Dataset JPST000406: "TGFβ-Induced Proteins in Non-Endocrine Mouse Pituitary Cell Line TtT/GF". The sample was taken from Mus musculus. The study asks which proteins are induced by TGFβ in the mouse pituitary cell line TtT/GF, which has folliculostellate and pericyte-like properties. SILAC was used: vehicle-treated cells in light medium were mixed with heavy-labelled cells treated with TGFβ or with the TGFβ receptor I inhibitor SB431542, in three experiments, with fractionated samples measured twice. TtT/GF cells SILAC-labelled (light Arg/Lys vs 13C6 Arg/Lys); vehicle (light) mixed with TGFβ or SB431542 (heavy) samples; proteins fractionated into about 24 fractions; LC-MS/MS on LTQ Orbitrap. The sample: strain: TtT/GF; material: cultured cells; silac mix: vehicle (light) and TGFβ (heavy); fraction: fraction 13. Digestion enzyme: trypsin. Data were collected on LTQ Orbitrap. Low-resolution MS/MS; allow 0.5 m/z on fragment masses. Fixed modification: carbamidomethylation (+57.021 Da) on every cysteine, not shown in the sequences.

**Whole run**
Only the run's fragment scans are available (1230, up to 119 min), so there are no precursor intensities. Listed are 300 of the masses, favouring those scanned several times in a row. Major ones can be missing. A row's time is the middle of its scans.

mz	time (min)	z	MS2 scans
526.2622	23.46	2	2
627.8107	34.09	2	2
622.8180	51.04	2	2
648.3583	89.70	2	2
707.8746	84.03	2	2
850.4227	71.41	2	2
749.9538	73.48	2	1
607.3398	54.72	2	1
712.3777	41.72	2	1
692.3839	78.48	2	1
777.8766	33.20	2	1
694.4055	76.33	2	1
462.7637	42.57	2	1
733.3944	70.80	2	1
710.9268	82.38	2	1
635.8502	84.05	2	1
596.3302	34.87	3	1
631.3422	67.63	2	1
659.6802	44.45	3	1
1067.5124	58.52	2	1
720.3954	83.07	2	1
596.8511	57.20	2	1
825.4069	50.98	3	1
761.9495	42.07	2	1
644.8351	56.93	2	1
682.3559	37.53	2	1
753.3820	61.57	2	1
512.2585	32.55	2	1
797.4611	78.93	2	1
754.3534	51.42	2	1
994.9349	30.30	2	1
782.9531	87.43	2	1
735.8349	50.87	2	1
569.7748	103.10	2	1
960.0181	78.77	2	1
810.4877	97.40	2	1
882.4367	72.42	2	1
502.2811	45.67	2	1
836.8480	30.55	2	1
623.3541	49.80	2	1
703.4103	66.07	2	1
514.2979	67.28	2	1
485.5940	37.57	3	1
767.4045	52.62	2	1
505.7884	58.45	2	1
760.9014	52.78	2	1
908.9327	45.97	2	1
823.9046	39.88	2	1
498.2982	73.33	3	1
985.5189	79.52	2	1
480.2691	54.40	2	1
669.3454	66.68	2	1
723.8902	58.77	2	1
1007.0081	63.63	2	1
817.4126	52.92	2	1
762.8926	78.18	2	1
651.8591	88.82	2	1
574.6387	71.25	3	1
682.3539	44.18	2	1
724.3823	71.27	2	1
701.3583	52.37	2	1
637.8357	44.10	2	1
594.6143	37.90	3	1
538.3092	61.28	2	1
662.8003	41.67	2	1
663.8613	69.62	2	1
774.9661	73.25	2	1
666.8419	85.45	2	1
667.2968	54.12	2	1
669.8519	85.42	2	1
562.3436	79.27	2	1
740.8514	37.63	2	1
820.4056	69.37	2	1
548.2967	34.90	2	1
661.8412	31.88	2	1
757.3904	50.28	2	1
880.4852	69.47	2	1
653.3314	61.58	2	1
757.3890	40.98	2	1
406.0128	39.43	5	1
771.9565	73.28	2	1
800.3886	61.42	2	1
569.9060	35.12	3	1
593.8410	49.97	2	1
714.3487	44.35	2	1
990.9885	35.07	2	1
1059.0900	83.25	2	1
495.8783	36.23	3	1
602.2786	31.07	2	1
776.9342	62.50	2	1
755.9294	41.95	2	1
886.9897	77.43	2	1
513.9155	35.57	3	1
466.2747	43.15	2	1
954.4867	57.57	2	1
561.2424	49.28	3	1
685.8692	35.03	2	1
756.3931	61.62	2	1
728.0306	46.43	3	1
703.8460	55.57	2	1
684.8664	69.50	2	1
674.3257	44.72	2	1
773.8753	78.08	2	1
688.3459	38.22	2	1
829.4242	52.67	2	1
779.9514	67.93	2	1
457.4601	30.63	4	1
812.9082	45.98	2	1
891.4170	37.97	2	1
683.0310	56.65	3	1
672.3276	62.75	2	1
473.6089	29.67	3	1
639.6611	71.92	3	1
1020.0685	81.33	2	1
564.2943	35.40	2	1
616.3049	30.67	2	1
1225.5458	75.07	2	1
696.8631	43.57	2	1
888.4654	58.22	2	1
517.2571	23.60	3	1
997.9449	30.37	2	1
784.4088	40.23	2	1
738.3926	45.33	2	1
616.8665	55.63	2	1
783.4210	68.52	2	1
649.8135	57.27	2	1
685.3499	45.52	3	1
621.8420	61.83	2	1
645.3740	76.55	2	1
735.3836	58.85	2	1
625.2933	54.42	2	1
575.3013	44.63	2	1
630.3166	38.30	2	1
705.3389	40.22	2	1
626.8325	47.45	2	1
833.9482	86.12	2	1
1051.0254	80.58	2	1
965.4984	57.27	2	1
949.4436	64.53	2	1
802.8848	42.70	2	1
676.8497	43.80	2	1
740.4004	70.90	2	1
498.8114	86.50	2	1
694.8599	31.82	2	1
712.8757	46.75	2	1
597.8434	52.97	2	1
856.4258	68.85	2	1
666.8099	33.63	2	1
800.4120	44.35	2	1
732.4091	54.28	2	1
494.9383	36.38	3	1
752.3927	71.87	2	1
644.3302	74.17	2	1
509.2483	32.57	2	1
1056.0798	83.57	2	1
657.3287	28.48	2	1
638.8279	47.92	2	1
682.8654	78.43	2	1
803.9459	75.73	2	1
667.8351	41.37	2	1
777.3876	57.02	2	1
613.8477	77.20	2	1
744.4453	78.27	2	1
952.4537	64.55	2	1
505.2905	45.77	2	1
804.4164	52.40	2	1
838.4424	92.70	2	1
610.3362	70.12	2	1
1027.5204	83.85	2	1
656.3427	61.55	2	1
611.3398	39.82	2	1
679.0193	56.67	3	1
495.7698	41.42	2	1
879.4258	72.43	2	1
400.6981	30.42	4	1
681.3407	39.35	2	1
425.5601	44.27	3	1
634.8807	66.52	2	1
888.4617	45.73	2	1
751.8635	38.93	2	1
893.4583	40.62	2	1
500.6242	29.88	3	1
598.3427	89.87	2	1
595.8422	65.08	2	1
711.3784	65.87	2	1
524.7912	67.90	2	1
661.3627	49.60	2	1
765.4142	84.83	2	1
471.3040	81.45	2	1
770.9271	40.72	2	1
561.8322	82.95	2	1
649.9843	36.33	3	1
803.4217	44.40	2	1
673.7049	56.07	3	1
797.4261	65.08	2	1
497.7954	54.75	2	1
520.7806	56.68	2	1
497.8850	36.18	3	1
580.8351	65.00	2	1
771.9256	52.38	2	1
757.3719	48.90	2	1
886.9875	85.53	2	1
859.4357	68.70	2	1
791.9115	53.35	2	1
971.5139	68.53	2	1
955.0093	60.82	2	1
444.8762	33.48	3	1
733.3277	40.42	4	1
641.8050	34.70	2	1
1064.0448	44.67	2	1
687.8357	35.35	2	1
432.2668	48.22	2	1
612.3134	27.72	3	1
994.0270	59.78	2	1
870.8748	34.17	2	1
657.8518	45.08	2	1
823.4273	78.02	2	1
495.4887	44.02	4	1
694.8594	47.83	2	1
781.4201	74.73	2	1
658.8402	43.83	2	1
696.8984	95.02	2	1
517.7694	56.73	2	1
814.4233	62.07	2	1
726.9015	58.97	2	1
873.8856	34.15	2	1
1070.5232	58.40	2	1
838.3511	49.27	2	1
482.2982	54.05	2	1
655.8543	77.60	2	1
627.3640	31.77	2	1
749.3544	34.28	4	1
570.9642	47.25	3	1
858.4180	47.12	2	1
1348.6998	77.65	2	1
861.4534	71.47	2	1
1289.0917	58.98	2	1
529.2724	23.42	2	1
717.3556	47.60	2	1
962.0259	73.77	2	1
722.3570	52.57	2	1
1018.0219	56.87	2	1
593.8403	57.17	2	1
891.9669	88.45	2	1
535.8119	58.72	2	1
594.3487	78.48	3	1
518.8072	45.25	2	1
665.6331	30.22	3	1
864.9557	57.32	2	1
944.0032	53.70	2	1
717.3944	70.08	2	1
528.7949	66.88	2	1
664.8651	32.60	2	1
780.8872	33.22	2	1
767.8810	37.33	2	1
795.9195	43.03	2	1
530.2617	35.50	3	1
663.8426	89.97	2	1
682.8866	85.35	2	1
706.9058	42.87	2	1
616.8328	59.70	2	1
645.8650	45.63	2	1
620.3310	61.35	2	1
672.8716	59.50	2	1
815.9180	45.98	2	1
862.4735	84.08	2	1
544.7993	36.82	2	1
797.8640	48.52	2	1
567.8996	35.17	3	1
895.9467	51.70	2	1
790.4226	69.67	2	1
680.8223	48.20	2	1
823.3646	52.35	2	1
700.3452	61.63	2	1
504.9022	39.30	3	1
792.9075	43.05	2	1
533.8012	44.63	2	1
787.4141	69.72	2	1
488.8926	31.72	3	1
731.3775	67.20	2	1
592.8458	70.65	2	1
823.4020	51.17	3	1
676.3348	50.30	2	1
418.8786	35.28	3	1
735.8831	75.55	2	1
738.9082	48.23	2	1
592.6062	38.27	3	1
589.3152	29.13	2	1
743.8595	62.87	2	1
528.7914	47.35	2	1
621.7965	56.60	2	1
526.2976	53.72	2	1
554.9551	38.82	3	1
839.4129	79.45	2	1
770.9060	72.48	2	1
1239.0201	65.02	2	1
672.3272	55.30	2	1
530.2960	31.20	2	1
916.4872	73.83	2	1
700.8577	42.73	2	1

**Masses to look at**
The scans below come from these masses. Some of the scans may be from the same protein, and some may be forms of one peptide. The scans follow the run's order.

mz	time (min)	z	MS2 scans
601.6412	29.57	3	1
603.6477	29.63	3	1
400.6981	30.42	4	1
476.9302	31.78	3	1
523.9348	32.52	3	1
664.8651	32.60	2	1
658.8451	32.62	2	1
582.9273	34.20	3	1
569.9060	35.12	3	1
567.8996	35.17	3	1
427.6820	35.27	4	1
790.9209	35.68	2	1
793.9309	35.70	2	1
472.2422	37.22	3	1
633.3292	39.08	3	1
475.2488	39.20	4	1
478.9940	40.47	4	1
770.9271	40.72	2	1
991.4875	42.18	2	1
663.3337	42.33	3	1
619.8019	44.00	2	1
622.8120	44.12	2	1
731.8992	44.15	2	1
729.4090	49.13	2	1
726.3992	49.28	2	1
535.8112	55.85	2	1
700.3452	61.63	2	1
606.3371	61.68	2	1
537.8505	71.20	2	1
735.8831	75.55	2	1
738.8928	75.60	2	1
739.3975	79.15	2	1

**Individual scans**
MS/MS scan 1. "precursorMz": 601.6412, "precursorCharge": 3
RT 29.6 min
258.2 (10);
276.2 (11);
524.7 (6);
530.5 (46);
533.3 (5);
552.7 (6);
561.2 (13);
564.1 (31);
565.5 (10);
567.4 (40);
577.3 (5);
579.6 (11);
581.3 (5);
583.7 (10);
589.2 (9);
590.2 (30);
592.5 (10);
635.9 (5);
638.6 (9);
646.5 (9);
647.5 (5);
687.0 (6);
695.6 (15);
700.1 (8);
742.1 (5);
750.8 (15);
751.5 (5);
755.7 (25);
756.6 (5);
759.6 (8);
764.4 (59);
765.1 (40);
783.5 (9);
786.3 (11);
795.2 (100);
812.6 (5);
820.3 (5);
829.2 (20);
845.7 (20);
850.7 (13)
Assignment: LTAQNHQNLHIQEEK (99%)
Assignments: y13 2+ 795.2, b13 2+ 764.4, y13 3+ 530.5, y14 3+ 564.1, b13-H2O 2+ 755.7, b14 2+ 829.2, y14 2+ 845.7, y11 2+ 695.6, y2 276.2, b10 2+ 579.6, y2-H2O or a3 258.2, y6 783.5, y10 2+ 638.6, y5 646.5, b12 2+ 700.1, y12 2+ 759.6, y4 533.3, b11 2+ 635.9

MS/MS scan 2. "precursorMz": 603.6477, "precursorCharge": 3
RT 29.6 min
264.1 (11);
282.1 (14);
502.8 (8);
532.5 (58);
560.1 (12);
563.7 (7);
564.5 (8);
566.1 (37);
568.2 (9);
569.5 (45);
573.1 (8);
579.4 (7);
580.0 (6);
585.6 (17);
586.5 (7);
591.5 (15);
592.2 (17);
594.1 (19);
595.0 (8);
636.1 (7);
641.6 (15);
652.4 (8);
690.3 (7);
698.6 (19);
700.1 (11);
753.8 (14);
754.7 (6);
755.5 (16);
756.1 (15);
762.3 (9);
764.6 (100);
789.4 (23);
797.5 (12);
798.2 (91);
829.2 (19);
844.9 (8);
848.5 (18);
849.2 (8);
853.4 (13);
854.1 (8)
Relative to scan 1, the neutral mass is about 6.02 Da heavier. Shared peaks include scan 1's b10 2+, b11 2+, b12 2+, b13 2+ and b14 2+. Moved by the same mass, divided by the ion's charge: that scan's y2 to 282.1, y5 to 652.4, y6 to 789.4, y10 2+ to 641.6, y11 2+ to 698.6.
Assignment: LTAQNHQNLHIQEEK(+6) (99%)
Assignments: b13 2+ 764.6, y13 2+ 798.2, y13 3+ 532.5, y14 3+ 566.1, y6 789.4, b14 2+ 829.2, y11 2+ 698.6, y14 2+ 848.5, b13-H2O 2+ 755.5, y10 2+ 641.6, y2 282.1, b12 2+ 700.1, y2-H2O 264.1, y12 2+ 762.3, y9 2+ 573.1, y5 652.4, b11 2+ 636.1, b10 2+ 579.4

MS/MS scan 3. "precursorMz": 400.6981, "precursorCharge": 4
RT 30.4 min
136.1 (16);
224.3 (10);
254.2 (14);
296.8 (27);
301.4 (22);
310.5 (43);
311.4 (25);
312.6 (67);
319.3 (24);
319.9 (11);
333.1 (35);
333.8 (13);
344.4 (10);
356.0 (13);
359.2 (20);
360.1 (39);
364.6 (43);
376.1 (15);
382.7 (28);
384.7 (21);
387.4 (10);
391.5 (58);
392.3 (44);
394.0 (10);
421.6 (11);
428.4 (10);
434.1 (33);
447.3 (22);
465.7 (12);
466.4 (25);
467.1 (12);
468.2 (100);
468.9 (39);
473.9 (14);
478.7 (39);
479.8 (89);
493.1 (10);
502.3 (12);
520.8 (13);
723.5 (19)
Assignment: YHNLHPDYIHER(+6) (99%)
Assignments: y7 2+ 468.2, y11 3+ 479.8, y7 3+ 312.6, y2 310.5, y10 3+ 434.1, b2 301.4, y3 447.3, y5 723.5, b8 2+ 520.8, y3 2+ 224.3, a3 387.4

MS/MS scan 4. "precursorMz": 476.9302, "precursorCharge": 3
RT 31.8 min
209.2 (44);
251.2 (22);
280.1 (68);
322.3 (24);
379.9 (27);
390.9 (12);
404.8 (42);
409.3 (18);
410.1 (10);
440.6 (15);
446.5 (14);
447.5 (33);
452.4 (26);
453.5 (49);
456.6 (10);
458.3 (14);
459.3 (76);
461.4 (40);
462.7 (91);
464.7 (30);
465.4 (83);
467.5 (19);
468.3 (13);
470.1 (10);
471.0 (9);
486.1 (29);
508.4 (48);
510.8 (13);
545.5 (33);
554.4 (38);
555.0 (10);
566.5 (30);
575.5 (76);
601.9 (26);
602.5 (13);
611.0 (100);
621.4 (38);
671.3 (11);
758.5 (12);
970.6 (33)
Assignment: AHLHPDHLVEVR(+6) (99%)
Assignments: y10 2+ 611.0, b4 459.3, b10 2+ 575.5, y2 280.1, y11 3+ 453.5, y4 508.4, b2 209.2, b7 2+ 404.8, b8 2+ 461.4, y5 621.4, y9 2+ 554.4, y8 970.6, b10-H2O 2+ 566.5, y8 2+ 486.1, y6 2+ 379.9, b8-H2O 2+ 452.4, y10-H2O 2+ 601.9, b3 322.3, y3 409.3, b9 2+ 510.8, y6 758.5, b6 671.3

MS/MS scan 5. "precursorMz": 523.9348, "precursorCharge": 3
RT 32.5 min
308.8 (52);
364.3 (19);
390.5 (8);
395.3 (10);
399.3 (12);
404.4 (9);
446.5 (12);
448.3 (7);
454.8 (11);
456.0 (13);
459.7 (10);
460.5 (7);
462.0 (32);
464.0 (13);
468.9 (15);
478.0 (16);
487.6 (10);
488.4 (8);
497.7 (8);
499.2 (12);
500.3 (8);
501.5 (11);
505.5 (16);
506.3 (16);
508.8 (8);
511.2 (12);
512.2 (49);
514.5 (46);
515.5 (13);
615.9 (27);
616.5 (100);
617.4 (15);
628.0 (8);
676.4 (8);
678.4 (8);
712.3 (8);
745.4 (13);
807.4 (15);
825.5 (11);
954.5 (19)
Assignment: ADHTLSSLEPAHSAK(+6) (70%)
Assignments: y6 616.5, y6 2+ 308.8, y13 3+ 462.0, y7-H2O 2+ 364.3, b9 954.5, b9 2+ 478.0, b8-H2O 807.4, y6 iso1 617.4, b9-H2O 2+ 468.9, y7 745.4, b8 825.5, b8-H2O 2+ 404.4, b7 712.3, y4 448.3

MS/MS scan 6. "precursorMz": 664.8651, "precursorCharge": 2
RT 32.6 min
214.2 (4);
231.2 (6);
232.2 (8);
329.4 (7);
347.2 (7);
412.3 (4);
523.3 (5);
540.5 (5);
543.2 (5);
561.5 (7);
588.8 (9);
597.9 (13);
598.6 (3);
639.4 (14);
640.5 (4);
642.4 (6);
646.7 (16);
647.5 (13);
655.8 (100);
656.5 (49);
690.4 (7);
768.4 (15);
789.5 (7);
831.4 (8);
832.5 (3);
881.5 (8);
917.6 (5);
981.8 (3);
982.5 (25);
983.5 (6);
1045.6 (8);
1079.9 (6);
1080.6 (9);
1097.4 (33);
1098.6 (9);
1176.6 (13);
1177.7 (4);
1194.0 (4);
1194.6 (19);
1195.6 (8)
Assignment: K(+6)PDTIEVQQMK(+6) (99%)
Assignments: precursor-H2O 2+ 655.8, y9 1097.4, y8 982.5, y10 1194.6, y6 768.4, y5 639.4, b10 1176.6, y10 2+ 597.9, b10 2+ or y10-H2O 2+ 588.8, y9 iso1 1098.6, b9 1045.6, y10 iso1 1195.6, b2 232.2, y7 881.5, b3 347.2, b7 789.5, b5 561.5, b6 690.4, y8 iso1 983.5, b5-H2O 543.2, b8 917.6, y3 412.3, y5 iso1 640.5, b2-H2O 214.2

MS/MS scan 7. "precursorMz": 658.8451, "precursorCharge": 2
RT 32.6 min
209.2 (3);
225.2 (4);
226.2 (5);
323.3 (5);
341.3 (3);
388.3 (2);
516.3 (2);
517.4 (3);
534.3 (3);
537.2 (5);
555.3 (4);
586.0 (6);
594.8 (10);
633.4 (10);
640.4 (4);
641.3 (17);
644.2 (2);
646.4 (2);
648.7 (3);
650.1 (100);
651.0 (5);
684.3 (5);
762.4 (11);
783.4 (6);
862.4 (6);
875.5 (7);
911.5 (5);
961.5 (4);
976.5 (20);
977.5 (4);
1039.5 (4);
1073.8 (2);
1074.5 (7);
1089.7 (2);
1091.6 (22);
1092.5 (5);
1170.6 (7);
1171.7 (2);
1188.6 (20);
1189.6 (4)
Assignment: KPDTIEVQQMK (99%)
Assignments: precursor-H2O 2+ 650.1, y9 1091.6, y8 976.5, y10 1188.6, y6 762.4, y5 633.4, y10 2+ 594.8, y9-NH3 1074.5, y7 875.5, b7 783.4, b2 226.2, b6 684.3, y9 iso1 1092.5, b3-H2O 323.3, b8 911.5, b9 1039.5, b5 555.3, y8 iso1 977.5, y10 iso1 1189.6, b3 341.3, y4 534.3, b2-NH3 209.2, y4-H2O 516.3

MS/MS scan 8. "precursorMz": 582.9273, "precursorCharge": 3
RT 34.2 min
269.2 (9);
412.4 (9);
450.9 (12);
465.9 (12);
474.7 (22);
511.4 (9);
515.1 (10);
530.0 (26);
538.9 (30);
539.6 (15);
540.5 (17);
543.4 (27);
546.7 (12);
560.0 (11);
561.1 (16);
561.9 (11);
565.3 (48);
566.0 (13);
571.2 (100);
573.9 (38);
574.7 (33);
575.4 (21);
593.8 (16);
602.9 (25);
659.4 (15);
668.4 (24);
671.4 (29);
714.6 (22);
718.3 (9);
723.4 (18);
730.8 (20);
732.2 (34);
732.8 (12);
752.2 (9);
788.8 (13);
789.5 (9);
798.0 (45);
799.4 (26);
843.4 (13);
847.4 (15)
Assignment: MHASYQETQQMQMK(+6) (99%)
Assignments: b13 2+ 798.0, b12 2+ 732.2, b9 2+ 538.9, y5 671.4, y4 543.4, y6 799.4, b10 2+ 602.9, b11 2+ 668.4, b8 2+ 474.7, b7 847.4, y13 3+ 539.6, b11-H2O 2+ 659.4, y7 2+ 450.9, b8-H2O 2+ 465.9, y8 2+ 515.1, y3 412.4, b6 718.3, b2 269.2

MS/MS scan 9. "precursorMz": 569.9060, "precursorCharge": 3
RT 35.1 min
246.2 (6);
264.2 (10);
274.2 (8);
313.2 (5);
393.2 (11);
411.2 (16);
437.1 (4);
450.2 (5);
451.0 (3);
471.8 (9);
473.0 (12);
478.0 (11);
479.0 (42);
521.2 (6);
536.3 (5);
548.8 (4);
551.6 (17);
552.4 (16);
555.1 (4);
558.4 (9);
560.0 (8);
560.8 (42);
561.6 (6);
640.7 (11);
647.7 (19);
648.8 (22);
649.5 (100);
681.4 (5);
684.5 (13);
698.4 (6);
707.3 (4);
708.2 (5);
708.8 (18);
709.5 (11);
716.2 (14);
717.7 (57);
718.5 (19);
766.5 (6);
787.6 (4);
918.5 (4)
Assignment: SWHPEEFNCAHCK(+6) (99%)
Assignments: y10 2+ 649.5, y11 2+ 717.7, y11 3+ 479.0, y11-H2O 2+ 708.8, b3 411.2, b3-H2O 393.2, y7 2+ 471.8, b2 274.2, b6 766.5, b11 2+ 698.4, a2 246.2, y4 521.2, y3 450.2, y8 2+ 536.3, y5 681.4, y2 313.2

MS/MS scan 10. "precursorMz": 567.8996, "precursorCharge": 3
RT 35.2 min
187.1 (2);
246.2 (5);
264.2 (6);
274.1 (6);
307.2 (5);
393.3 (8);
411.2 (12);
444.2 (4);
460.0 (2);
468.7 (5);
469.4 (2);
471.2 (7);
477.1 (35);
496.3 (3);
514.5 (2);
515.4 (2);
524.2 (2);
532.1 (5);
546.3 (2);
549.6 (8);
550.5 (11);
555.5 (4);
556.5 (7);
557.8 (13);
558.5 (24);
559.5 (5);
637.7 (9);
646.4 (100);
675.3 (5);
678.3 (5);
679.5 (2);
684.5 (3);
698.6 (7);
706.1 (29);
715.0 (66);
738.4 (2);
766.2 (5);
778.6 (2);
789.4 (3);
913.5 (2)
Compared with scan 9, this peptide measures about 6.02 Da lighter. Recurring here: that scan's b2, b3 and b6. Shifted by that mass, divided by the ion's charge: scan 9's y2 to 307.2, y3 to 444.2, y4 to 515.4, y5 to 675.3, y7 2+ to 468.7.
Assignment: SWHPEEFNCAHCK (99%)
Assignments: y10 2+ 646.4, y11 2+ 715.0, y11 3+ 477.1, y11-H2O 2+ 706.1, b3 411.2, y10-H2O 2+ or y10-NH3 2+ 637.7, b2 274.1, y2 307.2, y5 675.3, y7 2+ 468.7, b6 766.2, a2 246.2, y3 444.2, y6 789.4, b7 913.5, y4 515.4

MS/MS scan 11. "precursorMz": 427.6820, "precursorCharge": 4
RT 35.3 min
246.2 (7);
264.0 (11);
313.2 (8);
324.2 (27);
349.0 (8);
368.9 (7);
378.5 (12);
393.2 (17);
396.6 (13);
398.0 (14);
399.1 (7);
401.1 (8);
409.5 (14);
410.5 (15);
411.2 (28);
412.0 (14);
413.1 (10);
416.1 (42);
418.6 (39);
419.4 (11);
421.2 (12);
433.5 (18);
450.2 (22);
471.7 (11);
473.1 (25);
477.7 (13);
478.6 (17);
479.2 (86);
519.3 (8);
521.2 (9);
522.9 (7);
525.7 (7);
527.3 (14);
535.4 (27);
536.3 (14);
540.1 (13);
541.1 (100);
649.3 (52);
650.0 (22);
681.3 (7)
Same neutral mass as scan 9, at another charge and at about the same time. The peaks in common include that scan's b3, y2, y3, y4, y5, y7 2+, y10 2+ and y11 3+.
Assignment: SWHPEEFNCAHCK(+6) (99%)
Assignments: y12 3+ 541.1, y11 3+ 479.2, y10 2+ 649.3, b3 411.2, y3 450.2, b3-H2O 393.2, y7 2+ 471.7, y4 521.2, y2 313.2, y9 3+ 401.1, y5 681.3, a2 246.2

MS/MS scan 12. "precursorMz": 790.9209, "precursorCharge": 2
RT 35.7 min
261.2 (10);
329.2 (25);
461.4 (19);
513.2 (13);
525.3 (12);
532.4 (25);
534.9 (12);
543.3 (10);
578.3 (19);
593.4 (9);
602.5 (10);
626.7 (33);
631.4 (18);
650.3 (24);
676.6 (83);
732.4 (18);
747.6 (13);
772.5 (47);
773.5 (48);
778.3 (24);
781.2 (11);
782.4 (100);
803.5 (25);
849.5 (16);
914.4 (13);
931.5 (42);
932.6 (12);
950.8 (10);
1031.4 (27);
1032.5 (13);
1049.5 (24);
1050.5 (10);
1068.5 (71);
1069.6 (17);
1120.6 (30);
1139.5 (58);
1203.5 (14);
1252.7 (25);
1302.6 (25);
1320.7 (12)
Assignment: NDVLAHQATVATVNK (99%)
Assignments: precursor-H2O 2+ 782.4, y13 2+ 676.6, y10 1068.5, y11 1139.5, y9 931.5, y12 2+ 626.7, b11 1120.6, b10-H2O 1031.4, b13-H2O 1302.6, y5 532.4, b3 329.2, y12 1252.7, y8 803.5, b10 1049.5, b6 650.3, b7 778.3, y4 461.4, y6 631.4, y7 732.4, y10 iso1 1069.6, b8 849.5, b12-H2O 1203.5, y9-NH3 914.4, b5 513.2, y9 iso1 932.6, y10 2+ 534.9, b13 1320.7, b10 2+ 525.3, b10 iso1 1050.5, y2 261.2

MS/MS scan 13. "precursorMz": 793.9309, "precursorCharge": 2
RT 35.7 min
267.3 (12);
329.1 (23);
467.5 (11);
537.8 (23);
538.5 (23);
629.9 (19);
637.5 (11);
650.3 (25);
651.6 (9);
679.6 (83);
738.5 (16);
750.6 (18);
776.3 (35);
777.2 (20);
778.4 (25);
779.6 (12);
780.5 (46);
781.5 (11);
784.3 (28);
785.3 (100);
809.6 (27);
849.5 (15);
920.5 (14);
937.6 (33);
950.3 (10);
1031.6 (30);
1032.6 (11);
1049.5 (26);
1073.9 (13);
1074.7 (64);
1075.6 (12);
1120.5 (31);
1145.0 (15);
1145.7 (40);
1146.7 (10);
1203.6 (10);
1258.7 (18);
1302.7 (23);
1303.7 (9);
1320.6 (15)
Against scan 12, the neutral mass is about 6.02 Da heavier. Recurring here: that scan's b3, b6, b7, b8, b10, b11 and b13. Shifted by that mass: scan 12's y2 to 267.3, y4 to 467.5, y6 to 637.5, y7 to 738.5, y8 to 809.6.
Assignment: NDVLAHQATVATVNK(+6) (99%)
Assignments: precursor-H2O 2+ 785.3, y13 2+ 679.6, y10 1074.7, y11 1145.7, y9 937.6, b11 1120.5, b10-H2O 1031.6, y8 809.6, b10 1049.5, b6 650.3, b7 778.4, y10 2+ 537.8, b3 329.1, b13-H2O 1302.7, y12 2+ 629.9, y12 1258.7, y7 738.5, b8 849.5, b13 1320.6, y9-NH3 920.5, y2 267.3, y10 iso1 1075.6, y6 637.5, y4 467.5, b10-H2O iso1 1032.6, b9 950.3, y11 iso1 1146.7, b12-H2O 1203.6

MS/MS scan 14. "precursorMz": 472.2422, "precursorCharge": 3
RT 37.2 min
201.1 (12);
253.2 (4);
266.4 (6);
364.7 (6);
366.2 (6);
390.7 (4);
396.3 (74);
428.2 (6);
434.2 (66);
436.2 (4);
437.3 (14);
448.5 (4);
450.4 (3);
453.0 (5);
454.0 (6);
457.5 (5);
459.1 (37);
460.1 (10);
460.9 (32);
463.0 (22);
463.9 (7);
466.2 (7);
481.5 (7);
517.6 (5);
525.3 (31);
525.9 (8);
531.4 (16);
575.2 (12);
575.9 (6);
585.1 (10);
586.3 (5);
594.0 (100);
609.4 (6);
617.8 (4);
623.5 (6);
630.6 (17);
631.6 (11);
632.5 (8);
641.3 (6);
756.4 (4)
Assignment: DLHDQFQHQLK(+6) (99%)
Assignments: y9 2+ 594.0, y9 3+ 396.3, y10 3+ or b7-H2O 2+ 434.2, y8 2+ 525.3, y4 531.4, b9 2+ 575.2, a2 201.1, y9-H2O 2+ 585.1, b4 481.5, y2 266.4, b3 366.2, b5 609.4, b6 756.4

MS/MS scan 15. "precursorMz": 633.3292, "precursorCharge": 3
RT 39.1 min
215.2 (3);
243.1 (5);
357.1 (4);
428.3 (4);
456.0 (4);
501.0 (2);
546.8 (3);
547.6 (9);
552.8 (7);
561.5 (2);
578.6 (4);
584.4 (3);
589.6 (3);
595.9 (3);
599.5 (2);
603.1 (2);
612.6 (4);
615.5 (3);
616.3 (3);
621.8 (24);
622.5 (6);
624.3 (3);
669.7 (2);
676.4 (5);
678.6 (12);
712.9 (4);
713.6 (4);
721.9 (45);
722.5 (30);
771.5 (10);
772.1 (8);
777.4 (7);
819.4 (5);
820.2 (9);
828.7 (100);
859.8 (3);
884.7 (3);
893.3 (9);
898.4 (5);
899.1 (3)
Assignment: LENVSLSHQLTETQHR(+6) (99%)
Assignments: y14 2+ 828.7, y12 2+ 721.9, y10 2+ 621.8, y11 2+ 678.6, y13 2+ 771.5, y15 2+ 893.3, y14-NH3 2+ 820.2, y6 777.4, b2 243.1, b3 357.1, a2 215.2

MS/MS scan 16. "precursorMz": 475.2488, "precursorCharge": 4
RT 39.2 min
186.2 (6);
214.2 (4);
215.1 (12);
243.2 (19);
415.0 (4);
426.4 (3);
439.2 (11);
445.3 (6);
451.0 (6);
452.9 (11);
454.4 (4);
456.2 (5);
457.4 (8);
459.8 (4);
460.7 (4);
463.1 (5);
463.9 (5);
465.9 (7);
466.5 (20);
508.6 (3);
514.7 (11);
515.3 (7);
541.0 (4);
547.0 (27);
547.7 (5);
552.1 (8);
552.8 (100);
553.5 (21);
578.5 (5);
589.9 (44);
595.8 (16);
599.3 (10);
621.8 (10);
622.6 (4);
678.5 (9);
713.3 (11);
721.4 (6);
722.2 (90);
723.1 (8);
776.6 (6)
Same neutral mass as scan 15, at another charge and at about the same time. The peaks in common include that scan's b2, y10 2+, y11 2+ and y12 2+.
Assignment: LENVSLSHQLTETQHR(+6) (99%)
Assignments: y12 2+ 722.2, y15-H2O 3+ 589.9, b2 243.2, y15 3+ 595.8, a2 215.1, y13 3+ 514.7, y11 3+ 452.9, b4-NH3 439.2, y10 2+ 621.8, y11 2+ 678.5, y9 2+ 578.5, b4 456.2

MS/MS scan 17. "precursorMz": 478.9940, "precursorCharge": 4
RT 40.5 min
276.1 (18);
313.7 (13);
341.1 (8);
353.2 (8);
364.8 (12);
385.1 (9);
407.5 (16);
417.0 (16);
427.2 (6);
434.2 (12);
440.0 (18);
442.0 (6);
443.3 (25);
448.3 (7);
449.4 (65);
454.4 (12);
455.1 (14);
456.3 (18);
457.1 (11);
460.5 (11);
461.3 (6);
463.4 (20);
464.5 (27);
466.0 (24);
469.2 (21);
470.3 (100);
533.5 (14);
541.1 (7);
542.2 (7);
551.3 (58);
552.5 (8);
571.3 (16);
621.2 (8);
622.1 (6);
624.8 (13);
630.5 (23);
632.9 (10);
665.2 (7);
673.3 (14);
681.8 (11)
Assignment: CEHNLSK(+6)PEFNPTSIK(+6) (99%)
Assignments: y5 551.3, y11 2+ 630.5, b10 2+ 624.8, y4 454.4, b11 2+ 681.8, y5 iso1 552.5, y3 353.2, b4 541.1, b3 427.2

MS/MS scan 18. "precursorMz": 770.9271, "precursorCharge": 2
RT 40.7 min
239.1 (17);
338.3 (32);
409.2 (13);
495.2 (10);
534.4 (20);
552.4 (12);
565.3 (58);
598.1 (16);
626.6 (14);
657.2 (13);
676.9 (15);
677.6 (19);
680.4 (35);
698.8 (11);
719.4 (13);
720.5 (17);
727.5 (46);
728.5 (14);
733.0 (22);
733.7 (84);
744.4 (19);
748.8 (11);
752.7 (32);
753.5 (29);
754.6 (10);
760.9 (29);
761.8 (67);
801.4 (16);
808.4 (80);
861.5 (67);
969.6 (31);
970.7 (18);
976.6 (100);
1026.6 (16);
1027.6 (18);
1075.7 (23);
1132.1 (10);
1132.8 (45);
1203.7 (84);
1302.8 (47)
Assignment: THVAGVDGAPASVVVR(+6) (99%)
Assignments: y10 976.6, y7 733.7, y13 1203.7, b9 808.4, precursor-H2O 2+ 761.8, y9 861.5, b6 or y5 565.3, y14 1302.8, y12 1132.8, b7 680.4, b3 338.3, y11 1075.7, y15 2+ 720.5, b2 239.1, b8-H2O 719.4, b4 409.2

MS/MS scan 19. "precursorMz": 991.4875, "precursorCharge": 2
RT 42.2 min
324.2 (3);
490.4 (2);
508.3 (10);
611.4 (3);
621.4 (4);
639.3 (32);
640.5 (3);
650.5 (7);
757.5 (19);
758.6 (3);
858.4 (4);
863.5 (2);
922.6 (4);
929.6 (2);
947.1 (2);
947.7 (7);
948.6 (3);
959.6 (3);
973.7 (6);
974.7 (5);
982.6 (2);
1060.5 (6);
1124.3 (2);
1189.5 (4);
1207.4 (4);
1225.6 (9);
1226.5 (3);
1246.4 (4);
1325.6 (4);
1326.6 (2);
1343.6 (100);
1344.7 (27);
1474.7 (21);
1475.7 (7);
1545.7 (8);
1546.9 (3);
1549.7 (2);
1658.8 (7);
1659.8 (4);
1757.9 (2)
Assignment: SHVLAMPGETTTPVQGSNR (99%)
Assignments: y13 1343.6, b6 639.3, y13 iso1 1344.7, y14 1474.7, y7 757.5, b5 508.3, b12 1225.6, y15 1545.7, y14 iso1 1475.7, y16 1658.8, y10 1060.5, b9 922.6, y13-H2O 1325.6, y8 858.4, b6-H2O 621.4, y16 iso1 1659.8, y11 1189.5, y7 iso1 758.6, y15 iso1 1546.9, b12 iso1 1226.5, b6 iso1 640.5, y9 959.6, a6 611.4, b3 324.2, y17 1757.9, precursor-H2O 2+ 982.6, b15 1549.7, b5-H2O 490.4

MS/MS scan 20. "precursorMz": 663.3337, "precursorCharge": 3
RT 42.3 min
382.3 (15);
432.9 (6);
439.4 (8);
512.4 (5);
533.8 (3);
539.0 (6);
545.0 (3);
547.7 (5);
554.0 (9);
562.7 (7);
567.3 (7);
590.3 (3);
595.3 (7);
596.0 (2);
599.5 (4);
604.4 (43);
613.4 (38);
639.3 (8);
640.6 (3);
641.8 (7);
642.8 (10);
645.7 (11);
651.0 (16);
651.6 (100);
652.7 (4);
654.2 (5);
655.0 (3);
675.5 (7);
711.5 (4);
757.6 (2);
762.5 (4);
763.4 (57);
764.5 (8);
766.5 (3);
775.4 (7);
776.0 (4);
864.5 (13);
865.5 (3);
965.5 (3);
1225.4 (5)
Relative to scan 19, the neutral mass is about 6.02 Da heavier. Recurring here: scan 19's b6. Shifted by that mass: that scan's y7 to 763.4, y8 to 864.5, y9 to 965.5.
Assignment: SHVLAMPGETTTPVQGSNR(+6) (99%)
Assignments: y7 763.4, b12-H2O 2+ 604.4, b12 2+ 613.4, y3 or y7 2+ 382.3, y8 864.5, b11-H2O 2+ 554.0, y4 439.4, y7 iso1 764.5, b6 639.3, y5 567.3, b11 2+ 562.7, y13 2+ 675.5, y8 2+ 432.9, b10 2+ 512.4, b14 2+ 711.5, y9 965.5, b15-H2O 2+ 766.5, y10 2+ 533.8, y8 iso1 865.5

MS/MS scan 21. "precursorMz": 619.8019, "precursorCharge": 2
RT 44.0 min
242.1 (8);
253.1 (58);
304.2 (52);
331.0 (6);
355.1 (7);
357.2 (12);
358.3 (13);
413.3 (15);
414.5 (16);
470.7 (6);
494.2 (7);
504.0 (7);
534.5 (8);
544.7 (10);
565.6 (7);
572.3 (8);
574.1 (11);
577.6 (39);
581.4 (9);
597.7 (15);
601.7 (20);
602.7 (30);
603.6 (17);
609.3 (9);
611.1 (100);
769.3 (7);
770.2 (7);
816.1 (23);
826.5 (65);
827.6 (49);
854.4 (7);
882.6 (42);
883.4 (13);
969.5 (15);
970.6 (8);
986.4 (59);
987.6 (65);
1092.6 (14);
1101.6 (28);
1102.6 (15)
Assignment: HDCPVCLPLK (99%)
Assignments: precursor-H2O 2+ 611.1, y7 826.5, y8 986.4, b2 253.1, b7 882.6, y9 1101.6, y9 iso1 1102.6, b3 413.3, y8-NH3 969.5, b9 1092.6, b7 iso1 883.4, y3 357.2, b5 609.3, a5 581.4, y8-NH3 iso1 970.6, y8 2+ 494.2, a7 854.4, b6 769.3, y4 470.7

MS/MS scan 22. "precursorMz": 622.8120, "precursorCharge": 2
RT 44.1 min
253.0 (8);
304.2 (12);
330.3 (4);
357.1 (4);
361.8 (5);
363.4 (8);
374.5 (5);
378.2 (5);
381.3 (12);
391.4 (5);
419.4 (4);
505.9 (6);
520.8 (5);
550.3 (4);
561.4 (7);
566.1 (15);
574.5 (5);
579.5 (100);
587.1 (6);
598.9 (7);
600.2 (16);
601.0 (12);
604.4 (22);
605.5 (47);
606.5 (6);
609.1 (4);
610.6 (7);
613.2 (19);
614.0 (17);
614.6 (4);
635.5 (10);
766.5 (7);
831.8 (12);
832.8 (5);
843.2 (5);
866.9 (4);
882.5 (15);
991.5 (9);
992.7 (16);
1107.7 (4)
Compared with scan 21, the neutral mass is about 6.02 Da heavier. The peaks in common include scan 21's b2 and b7. Shifted by that mass: that scan's y3 to 363.4, y8 to 992.7, y9 to 1107.7.
Assignment: HDCPVCLPLK(+6) (75%)
Assignments: precursor-H2O 2+ 614.0, y8 992.7, b7 882.5, b2 253.0, y3 363.4, y9 1107.7

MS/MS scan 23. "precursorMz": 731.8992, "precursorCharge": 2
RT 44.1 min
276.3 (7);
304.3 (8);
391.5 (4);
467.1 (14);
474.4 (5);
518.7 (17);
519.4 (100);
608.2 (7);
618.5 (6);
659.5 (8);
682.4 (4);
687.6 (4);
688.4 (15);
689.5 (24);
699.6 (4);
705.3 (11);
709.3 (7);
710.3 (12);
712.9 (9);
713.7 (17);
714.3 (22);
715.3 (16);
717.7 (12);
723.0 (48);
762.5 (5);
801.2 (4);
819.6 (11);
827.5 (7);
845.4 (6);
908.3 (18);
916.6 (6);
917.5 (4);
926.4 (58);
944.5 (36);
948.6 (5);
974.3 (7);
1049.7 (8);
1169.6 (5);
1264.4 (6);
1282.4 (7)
Assignment: AIASATEGGSVPQIR(+6) (99%)
Assignments: y4 519.4, b11-H2O 926.4, precursor-H2O 2+ 723.0, b11 944.5, y6-NH3 688.4, y6 705.3, y8 819.6, y10 1049.7, y2-H2O 276.3, b10-H2O 827.5, y5 618.5, b10 845.4, a11 916.6, y7 762.5, b13 1169.6, y9 948.6

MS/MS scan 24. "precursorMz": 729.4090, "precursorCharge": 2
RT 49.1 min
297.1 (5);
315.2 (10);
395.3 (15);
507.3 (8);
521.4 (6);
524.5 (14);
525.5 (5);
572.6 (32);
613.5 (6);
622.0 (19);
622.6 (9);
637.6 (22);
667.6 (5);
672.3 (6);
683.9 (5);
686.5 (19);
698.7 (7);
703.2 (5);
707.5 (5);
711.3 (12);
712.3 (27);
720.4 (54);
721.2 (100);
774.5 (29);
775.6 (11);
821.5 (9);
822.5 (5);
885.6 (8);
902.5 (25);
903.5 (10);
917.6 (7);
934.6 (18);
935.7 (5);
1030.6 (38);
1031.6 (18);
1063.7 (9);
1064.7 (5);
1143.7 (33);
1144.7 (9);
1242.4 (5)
Assignment: NTVLQQHLETLR(+6) (99%)
Assignments: precursor-H2O 2+ 720.4, y8 1030.6, y9 1143.7, y9 2+ 572.6, y6 774.5, y7 902.5, y5 637.6, y10 2+ 622.0, y8 iso1 1031.6, b8 934.6, y3 395.3, y4 524.5, y6 iso1 775.6, b3 315.2, y7 iso1 903.5, y9 iso1 1144.7, b9 1063.7, b7 821.5, y7-NH3 885.6, b8-NH3 917.6, y11 2+ 672.3, b9 iso1 1064.7, b6-NH3 667.6, y4 iso1 525.5, b8 iso1 935.7, b7 iso1 822.5, b3-H2O 297.1

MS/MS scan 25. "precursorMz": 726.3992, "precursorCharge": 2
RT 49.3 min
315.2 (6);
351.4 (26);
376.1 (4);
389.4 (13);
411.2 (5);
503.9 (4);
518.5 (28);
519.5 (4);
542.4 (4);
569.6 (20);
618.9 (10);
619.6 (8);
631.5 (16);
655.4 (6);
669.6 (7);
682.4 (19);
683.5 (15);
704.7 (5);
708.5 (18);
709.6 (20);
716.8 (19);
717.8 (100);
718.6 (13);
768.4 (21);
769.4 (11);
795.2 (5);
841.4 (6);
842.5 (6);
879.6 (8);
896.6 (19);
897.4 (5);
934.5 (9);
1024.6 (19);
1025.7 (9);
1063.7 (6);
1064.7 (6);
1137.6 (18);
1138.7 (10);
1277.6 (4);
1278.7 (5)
Against scan 24, this peptide measures about 6.02 Da lighter. Recurring here: scan 24's b3, b8 and b9. Moved by the same mass: that scan's y3 to 389.4, y4 to 518.5, y5 to 631.5, y6 to 768.4, y7 to 896.6.
Assignment: NTVLQQHLETLR (99%)
Assignments: precursor-H2O 2+ 717.8, y4 518.5, y6 768.4, y9 2+ 569.6, y7 896.6, y8 1024.6, y9 1137.6, y5 631.5, y3 389.4, y6 iso1 769.4, y9 iso1 1138.7, y10 2+ 618.9, y8 iso1 1025.7, b8 934.5, y7-NH3 879.6, y11 2+ 669.6, b9 1063.7, b3 315.2, y7 iso1 897.4, b4-NH3 411.2, y8-H2O 2+ 503.9, y4 iso1 519.5, b11 1277.6

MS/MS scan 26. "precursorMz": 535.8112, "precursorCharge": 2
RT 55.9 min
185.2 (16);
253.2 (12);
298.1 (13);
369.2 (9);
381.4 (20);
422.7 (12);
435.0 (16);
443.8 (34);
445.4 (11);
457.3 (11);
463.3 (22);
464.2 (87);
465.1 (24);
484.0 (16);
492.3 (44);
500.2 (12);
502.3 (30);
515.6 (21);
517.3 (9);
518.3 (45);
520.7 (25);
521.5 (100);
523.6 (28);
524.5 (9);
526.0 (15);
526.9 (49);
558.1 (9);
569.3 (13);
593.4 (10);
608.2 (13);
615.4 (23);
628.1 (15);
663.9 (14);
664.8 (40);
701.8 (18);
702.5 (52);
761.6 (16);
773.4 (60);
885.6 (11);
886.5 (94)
Assignment: LALASLGYEK(+6) (99%)
Assignments: y8 886.5, y7 773.4, y6 702.5, precursor-H2O 2+ 526.9, y8 2+ 443.8, y4 502.3, y5 615.4, b2 185.2, b6 569.3, b3 298.1, y3 445.4, b4 369.2

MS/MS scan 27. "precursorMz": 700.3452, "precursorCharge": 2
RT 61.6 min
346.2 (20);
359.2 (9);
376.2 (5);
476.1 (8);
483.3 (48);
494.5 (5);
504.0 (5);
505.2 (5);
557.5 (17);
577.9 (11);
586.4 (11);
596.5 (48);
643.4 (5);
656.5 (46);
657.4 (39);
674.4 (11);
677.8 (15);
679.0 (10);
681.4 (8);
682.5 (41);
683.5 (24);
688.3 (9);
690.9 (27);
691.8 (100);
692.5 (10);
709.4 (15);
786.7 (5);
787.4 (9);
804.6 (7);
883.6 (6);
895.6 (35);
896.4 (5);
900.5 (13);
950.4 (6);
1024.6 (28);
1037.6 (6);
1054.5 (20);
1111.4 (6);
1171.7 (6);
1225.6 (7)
Assignment: NNFEWILHGNR (99%)
Assignments: precursor-H2O 2+ 691.8, y5 596.5, y4 483.3, y7 895.6, y8 1024.6, y3 346.2, b8 1054.5, y6 709.4, b7-NH3 900.5, y9 2+ 586.4, b6-NH3 787.4, b3-NH3 359.2, b6 804.6, b10 1225.6, b8-NH3 1037.6, y9 1171.7, y10 2+ 643.4, b3 376.2, b4 505.2

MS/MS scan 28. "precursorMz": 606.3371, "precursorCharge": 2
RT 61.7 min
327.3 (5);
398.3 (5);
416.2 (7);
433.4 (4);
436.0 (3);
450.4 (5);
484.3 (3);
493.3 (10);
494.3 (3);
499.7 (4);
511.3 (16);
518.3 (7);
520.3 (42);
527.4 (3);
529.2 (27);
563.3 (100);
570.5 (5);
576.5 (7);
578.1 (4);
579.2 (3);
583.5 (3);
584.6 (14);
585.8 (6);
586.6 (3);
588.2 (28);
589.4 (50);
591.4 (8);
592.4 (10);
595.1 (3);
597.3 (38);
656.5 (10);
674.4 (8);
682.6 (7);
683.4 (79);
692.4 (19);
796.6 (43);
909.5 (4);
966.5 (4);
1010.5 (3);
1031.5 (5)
Assignment: ASSGLLYPLER(+6) (99%)
Assignments: y5 683.4, y6 796.6, y4 520.3, precursor-H2O 2+ 597.3, b6 529.2, b7 692.4, b6-H2O 511.3, b7-H2O 674.4, b5 416.2, b5-H2O 398.3, b10 1031.5, y7 909.5, y8 966.5, y9 2+ 527.4

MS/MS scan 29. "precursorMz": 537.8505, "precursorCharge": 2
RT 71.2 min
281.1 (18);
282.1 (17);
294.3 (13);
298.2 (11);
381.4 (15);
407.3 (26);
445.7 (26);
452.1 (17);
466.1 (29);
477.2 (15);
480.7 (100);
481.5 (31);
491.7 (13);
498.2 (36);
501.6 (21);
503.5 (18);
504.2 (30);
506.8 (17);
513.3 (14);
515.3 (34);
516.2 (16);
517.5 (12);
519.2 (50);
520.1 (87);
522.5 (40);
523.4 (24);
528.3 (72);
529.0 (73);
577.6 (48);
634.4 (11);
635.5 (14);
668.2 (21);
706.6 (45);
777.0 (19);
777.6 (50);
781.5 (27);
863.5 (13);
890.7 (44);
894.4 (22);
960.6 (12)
Assignment: ALLAEGIILR(+6) (99%)
Assignments: precursor-H2O 2+ 529.0, y7 777.6, y5 577.6, y6 706.6, y8 890.7, b5 498.2, b8 781.5, y8 2+ 445.7, y3 407.3, b9 894.4, y2 294.3, b3 298.2

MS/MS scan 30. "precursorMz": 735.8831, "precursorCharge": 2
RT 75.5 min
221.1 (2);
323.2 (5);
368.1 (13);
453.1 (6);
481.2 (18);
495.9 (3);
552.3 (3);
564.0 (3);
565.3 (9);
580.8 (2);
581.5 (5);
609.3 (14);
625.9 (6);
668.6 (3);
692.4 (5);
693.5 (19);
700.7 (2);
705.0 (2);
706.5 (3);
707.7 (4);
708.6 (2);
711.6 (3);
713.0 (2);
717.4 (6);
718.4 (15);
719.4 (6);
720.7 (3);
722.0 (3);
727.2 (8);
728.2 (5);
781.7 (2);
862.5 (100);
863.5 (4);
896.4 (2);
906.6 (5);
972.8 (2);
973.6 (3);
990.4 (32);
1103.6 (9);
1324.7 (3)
Assignment: GYFIQPTVFGDVK (99%)
Assignments: y8 862.5, y9 990.4, b4 481.2, b5 609.3, b3 368.1, y10 1103.6, y5 565.3, a4 453.1, y11 2+ 625.9, b8 906.6, y8 iso1 863.5, y9-NH3 973.6, y10 2+ 552.3, b6 706.5, y9 2+ 495.9, b12 1324.7, b2 221.1

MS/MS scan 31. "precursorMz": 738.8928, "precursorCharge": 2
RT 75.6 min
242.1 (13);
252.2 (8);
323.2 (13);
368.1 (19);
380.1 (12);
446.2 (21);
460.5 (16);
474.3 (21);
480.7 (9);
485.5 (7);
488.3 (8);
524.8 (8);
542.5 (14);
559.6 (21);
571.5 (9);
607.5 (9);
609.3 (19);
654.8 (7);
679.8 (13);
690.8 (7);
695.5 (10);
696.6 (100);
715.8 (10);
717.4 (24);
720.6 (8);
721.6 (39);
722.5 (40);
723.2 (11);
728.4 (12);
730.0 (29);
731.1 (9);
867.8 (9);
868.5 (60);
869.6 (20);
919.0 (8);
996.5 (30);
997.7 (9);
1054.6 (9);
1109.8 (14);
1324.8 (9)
Relative to scan 30, this peptide measures about 6.02 Da heavier. Shared peaks include that scan's b3, b5 and b12. Shifted by that mass: scan 30's y5 to 571.5, y8 to 868.5, y9 to 996.5, y10 to 1109.8.
Assignment: GYFIQPTVFGDVK(+6) (99%)
Assignments: y8 868.5, y9 996.5, precursor-H2O 2+ 730.0, y8 iso1 869.6, b5 609.3, b3 368.1, y10 1109.8, b12 1324.8, y9 iso1 997.7, y5 571.5, y2 252.2

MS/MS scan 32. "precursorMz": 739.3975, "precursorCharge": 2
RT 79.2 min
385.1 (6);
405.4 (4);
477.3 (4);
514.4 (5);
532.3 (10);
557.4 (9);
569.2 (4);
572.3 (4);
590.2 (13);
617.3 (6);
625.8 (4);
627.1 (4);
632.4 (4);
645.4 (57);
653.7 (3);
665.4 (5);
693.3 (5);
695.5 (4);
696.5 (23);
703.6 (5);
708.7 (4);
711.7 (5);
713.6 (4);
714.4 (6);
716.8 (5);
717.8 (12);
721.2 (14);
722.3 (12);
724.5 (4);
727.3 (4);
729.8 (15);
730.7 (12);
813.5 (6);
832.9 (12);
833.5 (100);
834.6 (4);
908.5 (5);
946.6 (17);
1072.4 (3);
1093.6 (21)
Assignment: DLGVFIPAPMAQGR(+6) (90%)
Assignments: y8 833.5, b6 645.4, y10 1093.6, y9 946.6, b5 532.3, a6 617.3, a7 714.4, b8 813.5, b4 385.1, y6 665.4, b5-H2O 514.4, b7-H2O 724.5, y8 iso1 834.6

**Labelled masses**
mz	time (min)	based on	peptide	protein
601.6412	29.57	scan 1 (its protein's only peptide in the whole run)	LTAQNHQNLHIQEEK	Dnttip2 (rests on one peptide)
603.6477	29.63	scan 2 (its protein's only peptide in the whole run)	LTAQNHQNLHIQEEK(+6)	Dnttip2 (rests on one peptide)
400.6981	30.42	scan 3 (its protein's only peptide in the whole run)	YHNLHPDYIHER(+6)	Ercc1 (rests on one peptide)
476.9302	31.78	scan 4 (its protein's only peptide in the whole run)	AHLHPDHLVEVR(+6)	Osbpl11 (rests on one peptide)
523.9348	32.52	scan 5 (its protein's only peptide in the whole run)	ADHTLSSLEPAHSAK(+6) (uncertain)	Brox, if the peptide is right (rests on one peptide)
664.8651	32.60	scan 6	K(+6)PDTIEVQQMK(+6)	Msn (or a close relative)
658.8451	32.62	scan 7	KPDTIEVQQMK	Msn (or a close relative)
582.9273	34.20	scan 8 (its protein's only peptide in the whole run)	MHASYQETQQMQMK(+6)	Ktn1 (rests on one peptide)
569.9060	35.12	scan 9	SWHPEEFNCAHCK(+6)	Pdlim5
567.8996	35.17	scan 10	SWHPEEFNCAHCK	Pdlim5
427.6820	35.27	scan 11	SWHPEEFNCAHCK(+6)	Pdlim5
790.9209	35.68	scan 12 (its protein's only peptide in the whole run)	NDVLAHQATVATVNK	Macf1 (rests on one peptide)
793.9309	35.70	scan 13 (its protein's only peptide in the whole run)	NDVLAHQATVATVNK(+6)	Macf1 (rests on one peptide)
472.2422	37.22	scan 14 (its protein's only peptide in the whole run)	DLHDQFQHQLK(+6)	Vps11 (rests on one peptide)
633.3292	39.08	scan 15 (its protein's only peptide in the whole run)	LENVSLSHQLTETQHR(+6)	Golga3 (rests on one peptide)
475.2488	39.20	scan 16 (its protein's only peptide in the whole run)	LENVSLSHQLTETQHR(+6)	Golga3 (rests on one peptide)
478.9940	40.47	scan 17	CEHNLSK(+6)PEFNPTSIK(+6)	Dctn4
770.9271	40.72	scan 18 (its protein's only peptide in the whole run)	THVAGVDGAPASVVVR(+6)	Col7a1 (rests on one peptide)
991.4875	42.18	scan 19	SHVLAMPGETTTPVQGSNR	Zc3hav1
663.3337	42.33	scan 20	SHVLAMPGETTTPVQGSNR(+6)	Zc3hav1
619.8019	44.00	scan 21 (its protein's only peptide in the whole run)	HDCPVCLPLK	Ep300 (or a close relative) (rests on one peptide)
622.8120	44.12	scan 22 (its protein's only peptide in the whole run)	HDCPVCLPLK(+6) (uncertain)	Ep300 (or a close relative), if the peptide is right (rests on one peptide)
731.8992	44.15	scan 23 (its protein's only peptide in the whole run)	AIASATEGGSVPQIR(+6)	Aifm1 (rests on one peptide)
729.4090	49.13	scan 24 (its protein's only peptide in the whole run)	NTVLQQHLETLR(+6)	Hmg20a (rests on one peptide)
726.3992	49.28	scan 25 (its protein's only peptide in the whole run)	NTVLQQHLETLR	Hmg20a (rests on one peptide)
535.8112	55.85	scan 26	LALASLGYEK(+6)	Pdcd6ip
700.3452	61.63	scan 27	NNFEWILHGNR	Zc3hav1
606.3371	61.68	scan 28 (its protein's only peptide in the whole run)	ASSGLLYPLER(+6)	Ssrp1 (rests on one peptide)
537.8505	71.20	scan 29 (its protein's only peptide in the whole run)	ALLAEGIILR(+6)	Mrps23 (rests on one peptide)
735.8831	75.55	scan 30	GYFIQPTVFGDVK	Aldh2
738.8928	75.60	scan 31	GYFIQPTVFGDVK(+6)	Aldh2
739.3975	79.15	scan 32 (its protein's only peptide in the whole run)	DLGVFIPAPMAQGR(+6)	Eif4g2 (rests on one peptide)

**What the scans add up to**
- Scans 19, 20 and 27: 2 peptides of Zinc finger CCCH-type antiviral protein 1 (Zc3hav1, Q3UPF5). These scans cover residues 516-534 and 891-901 of its 946 residues.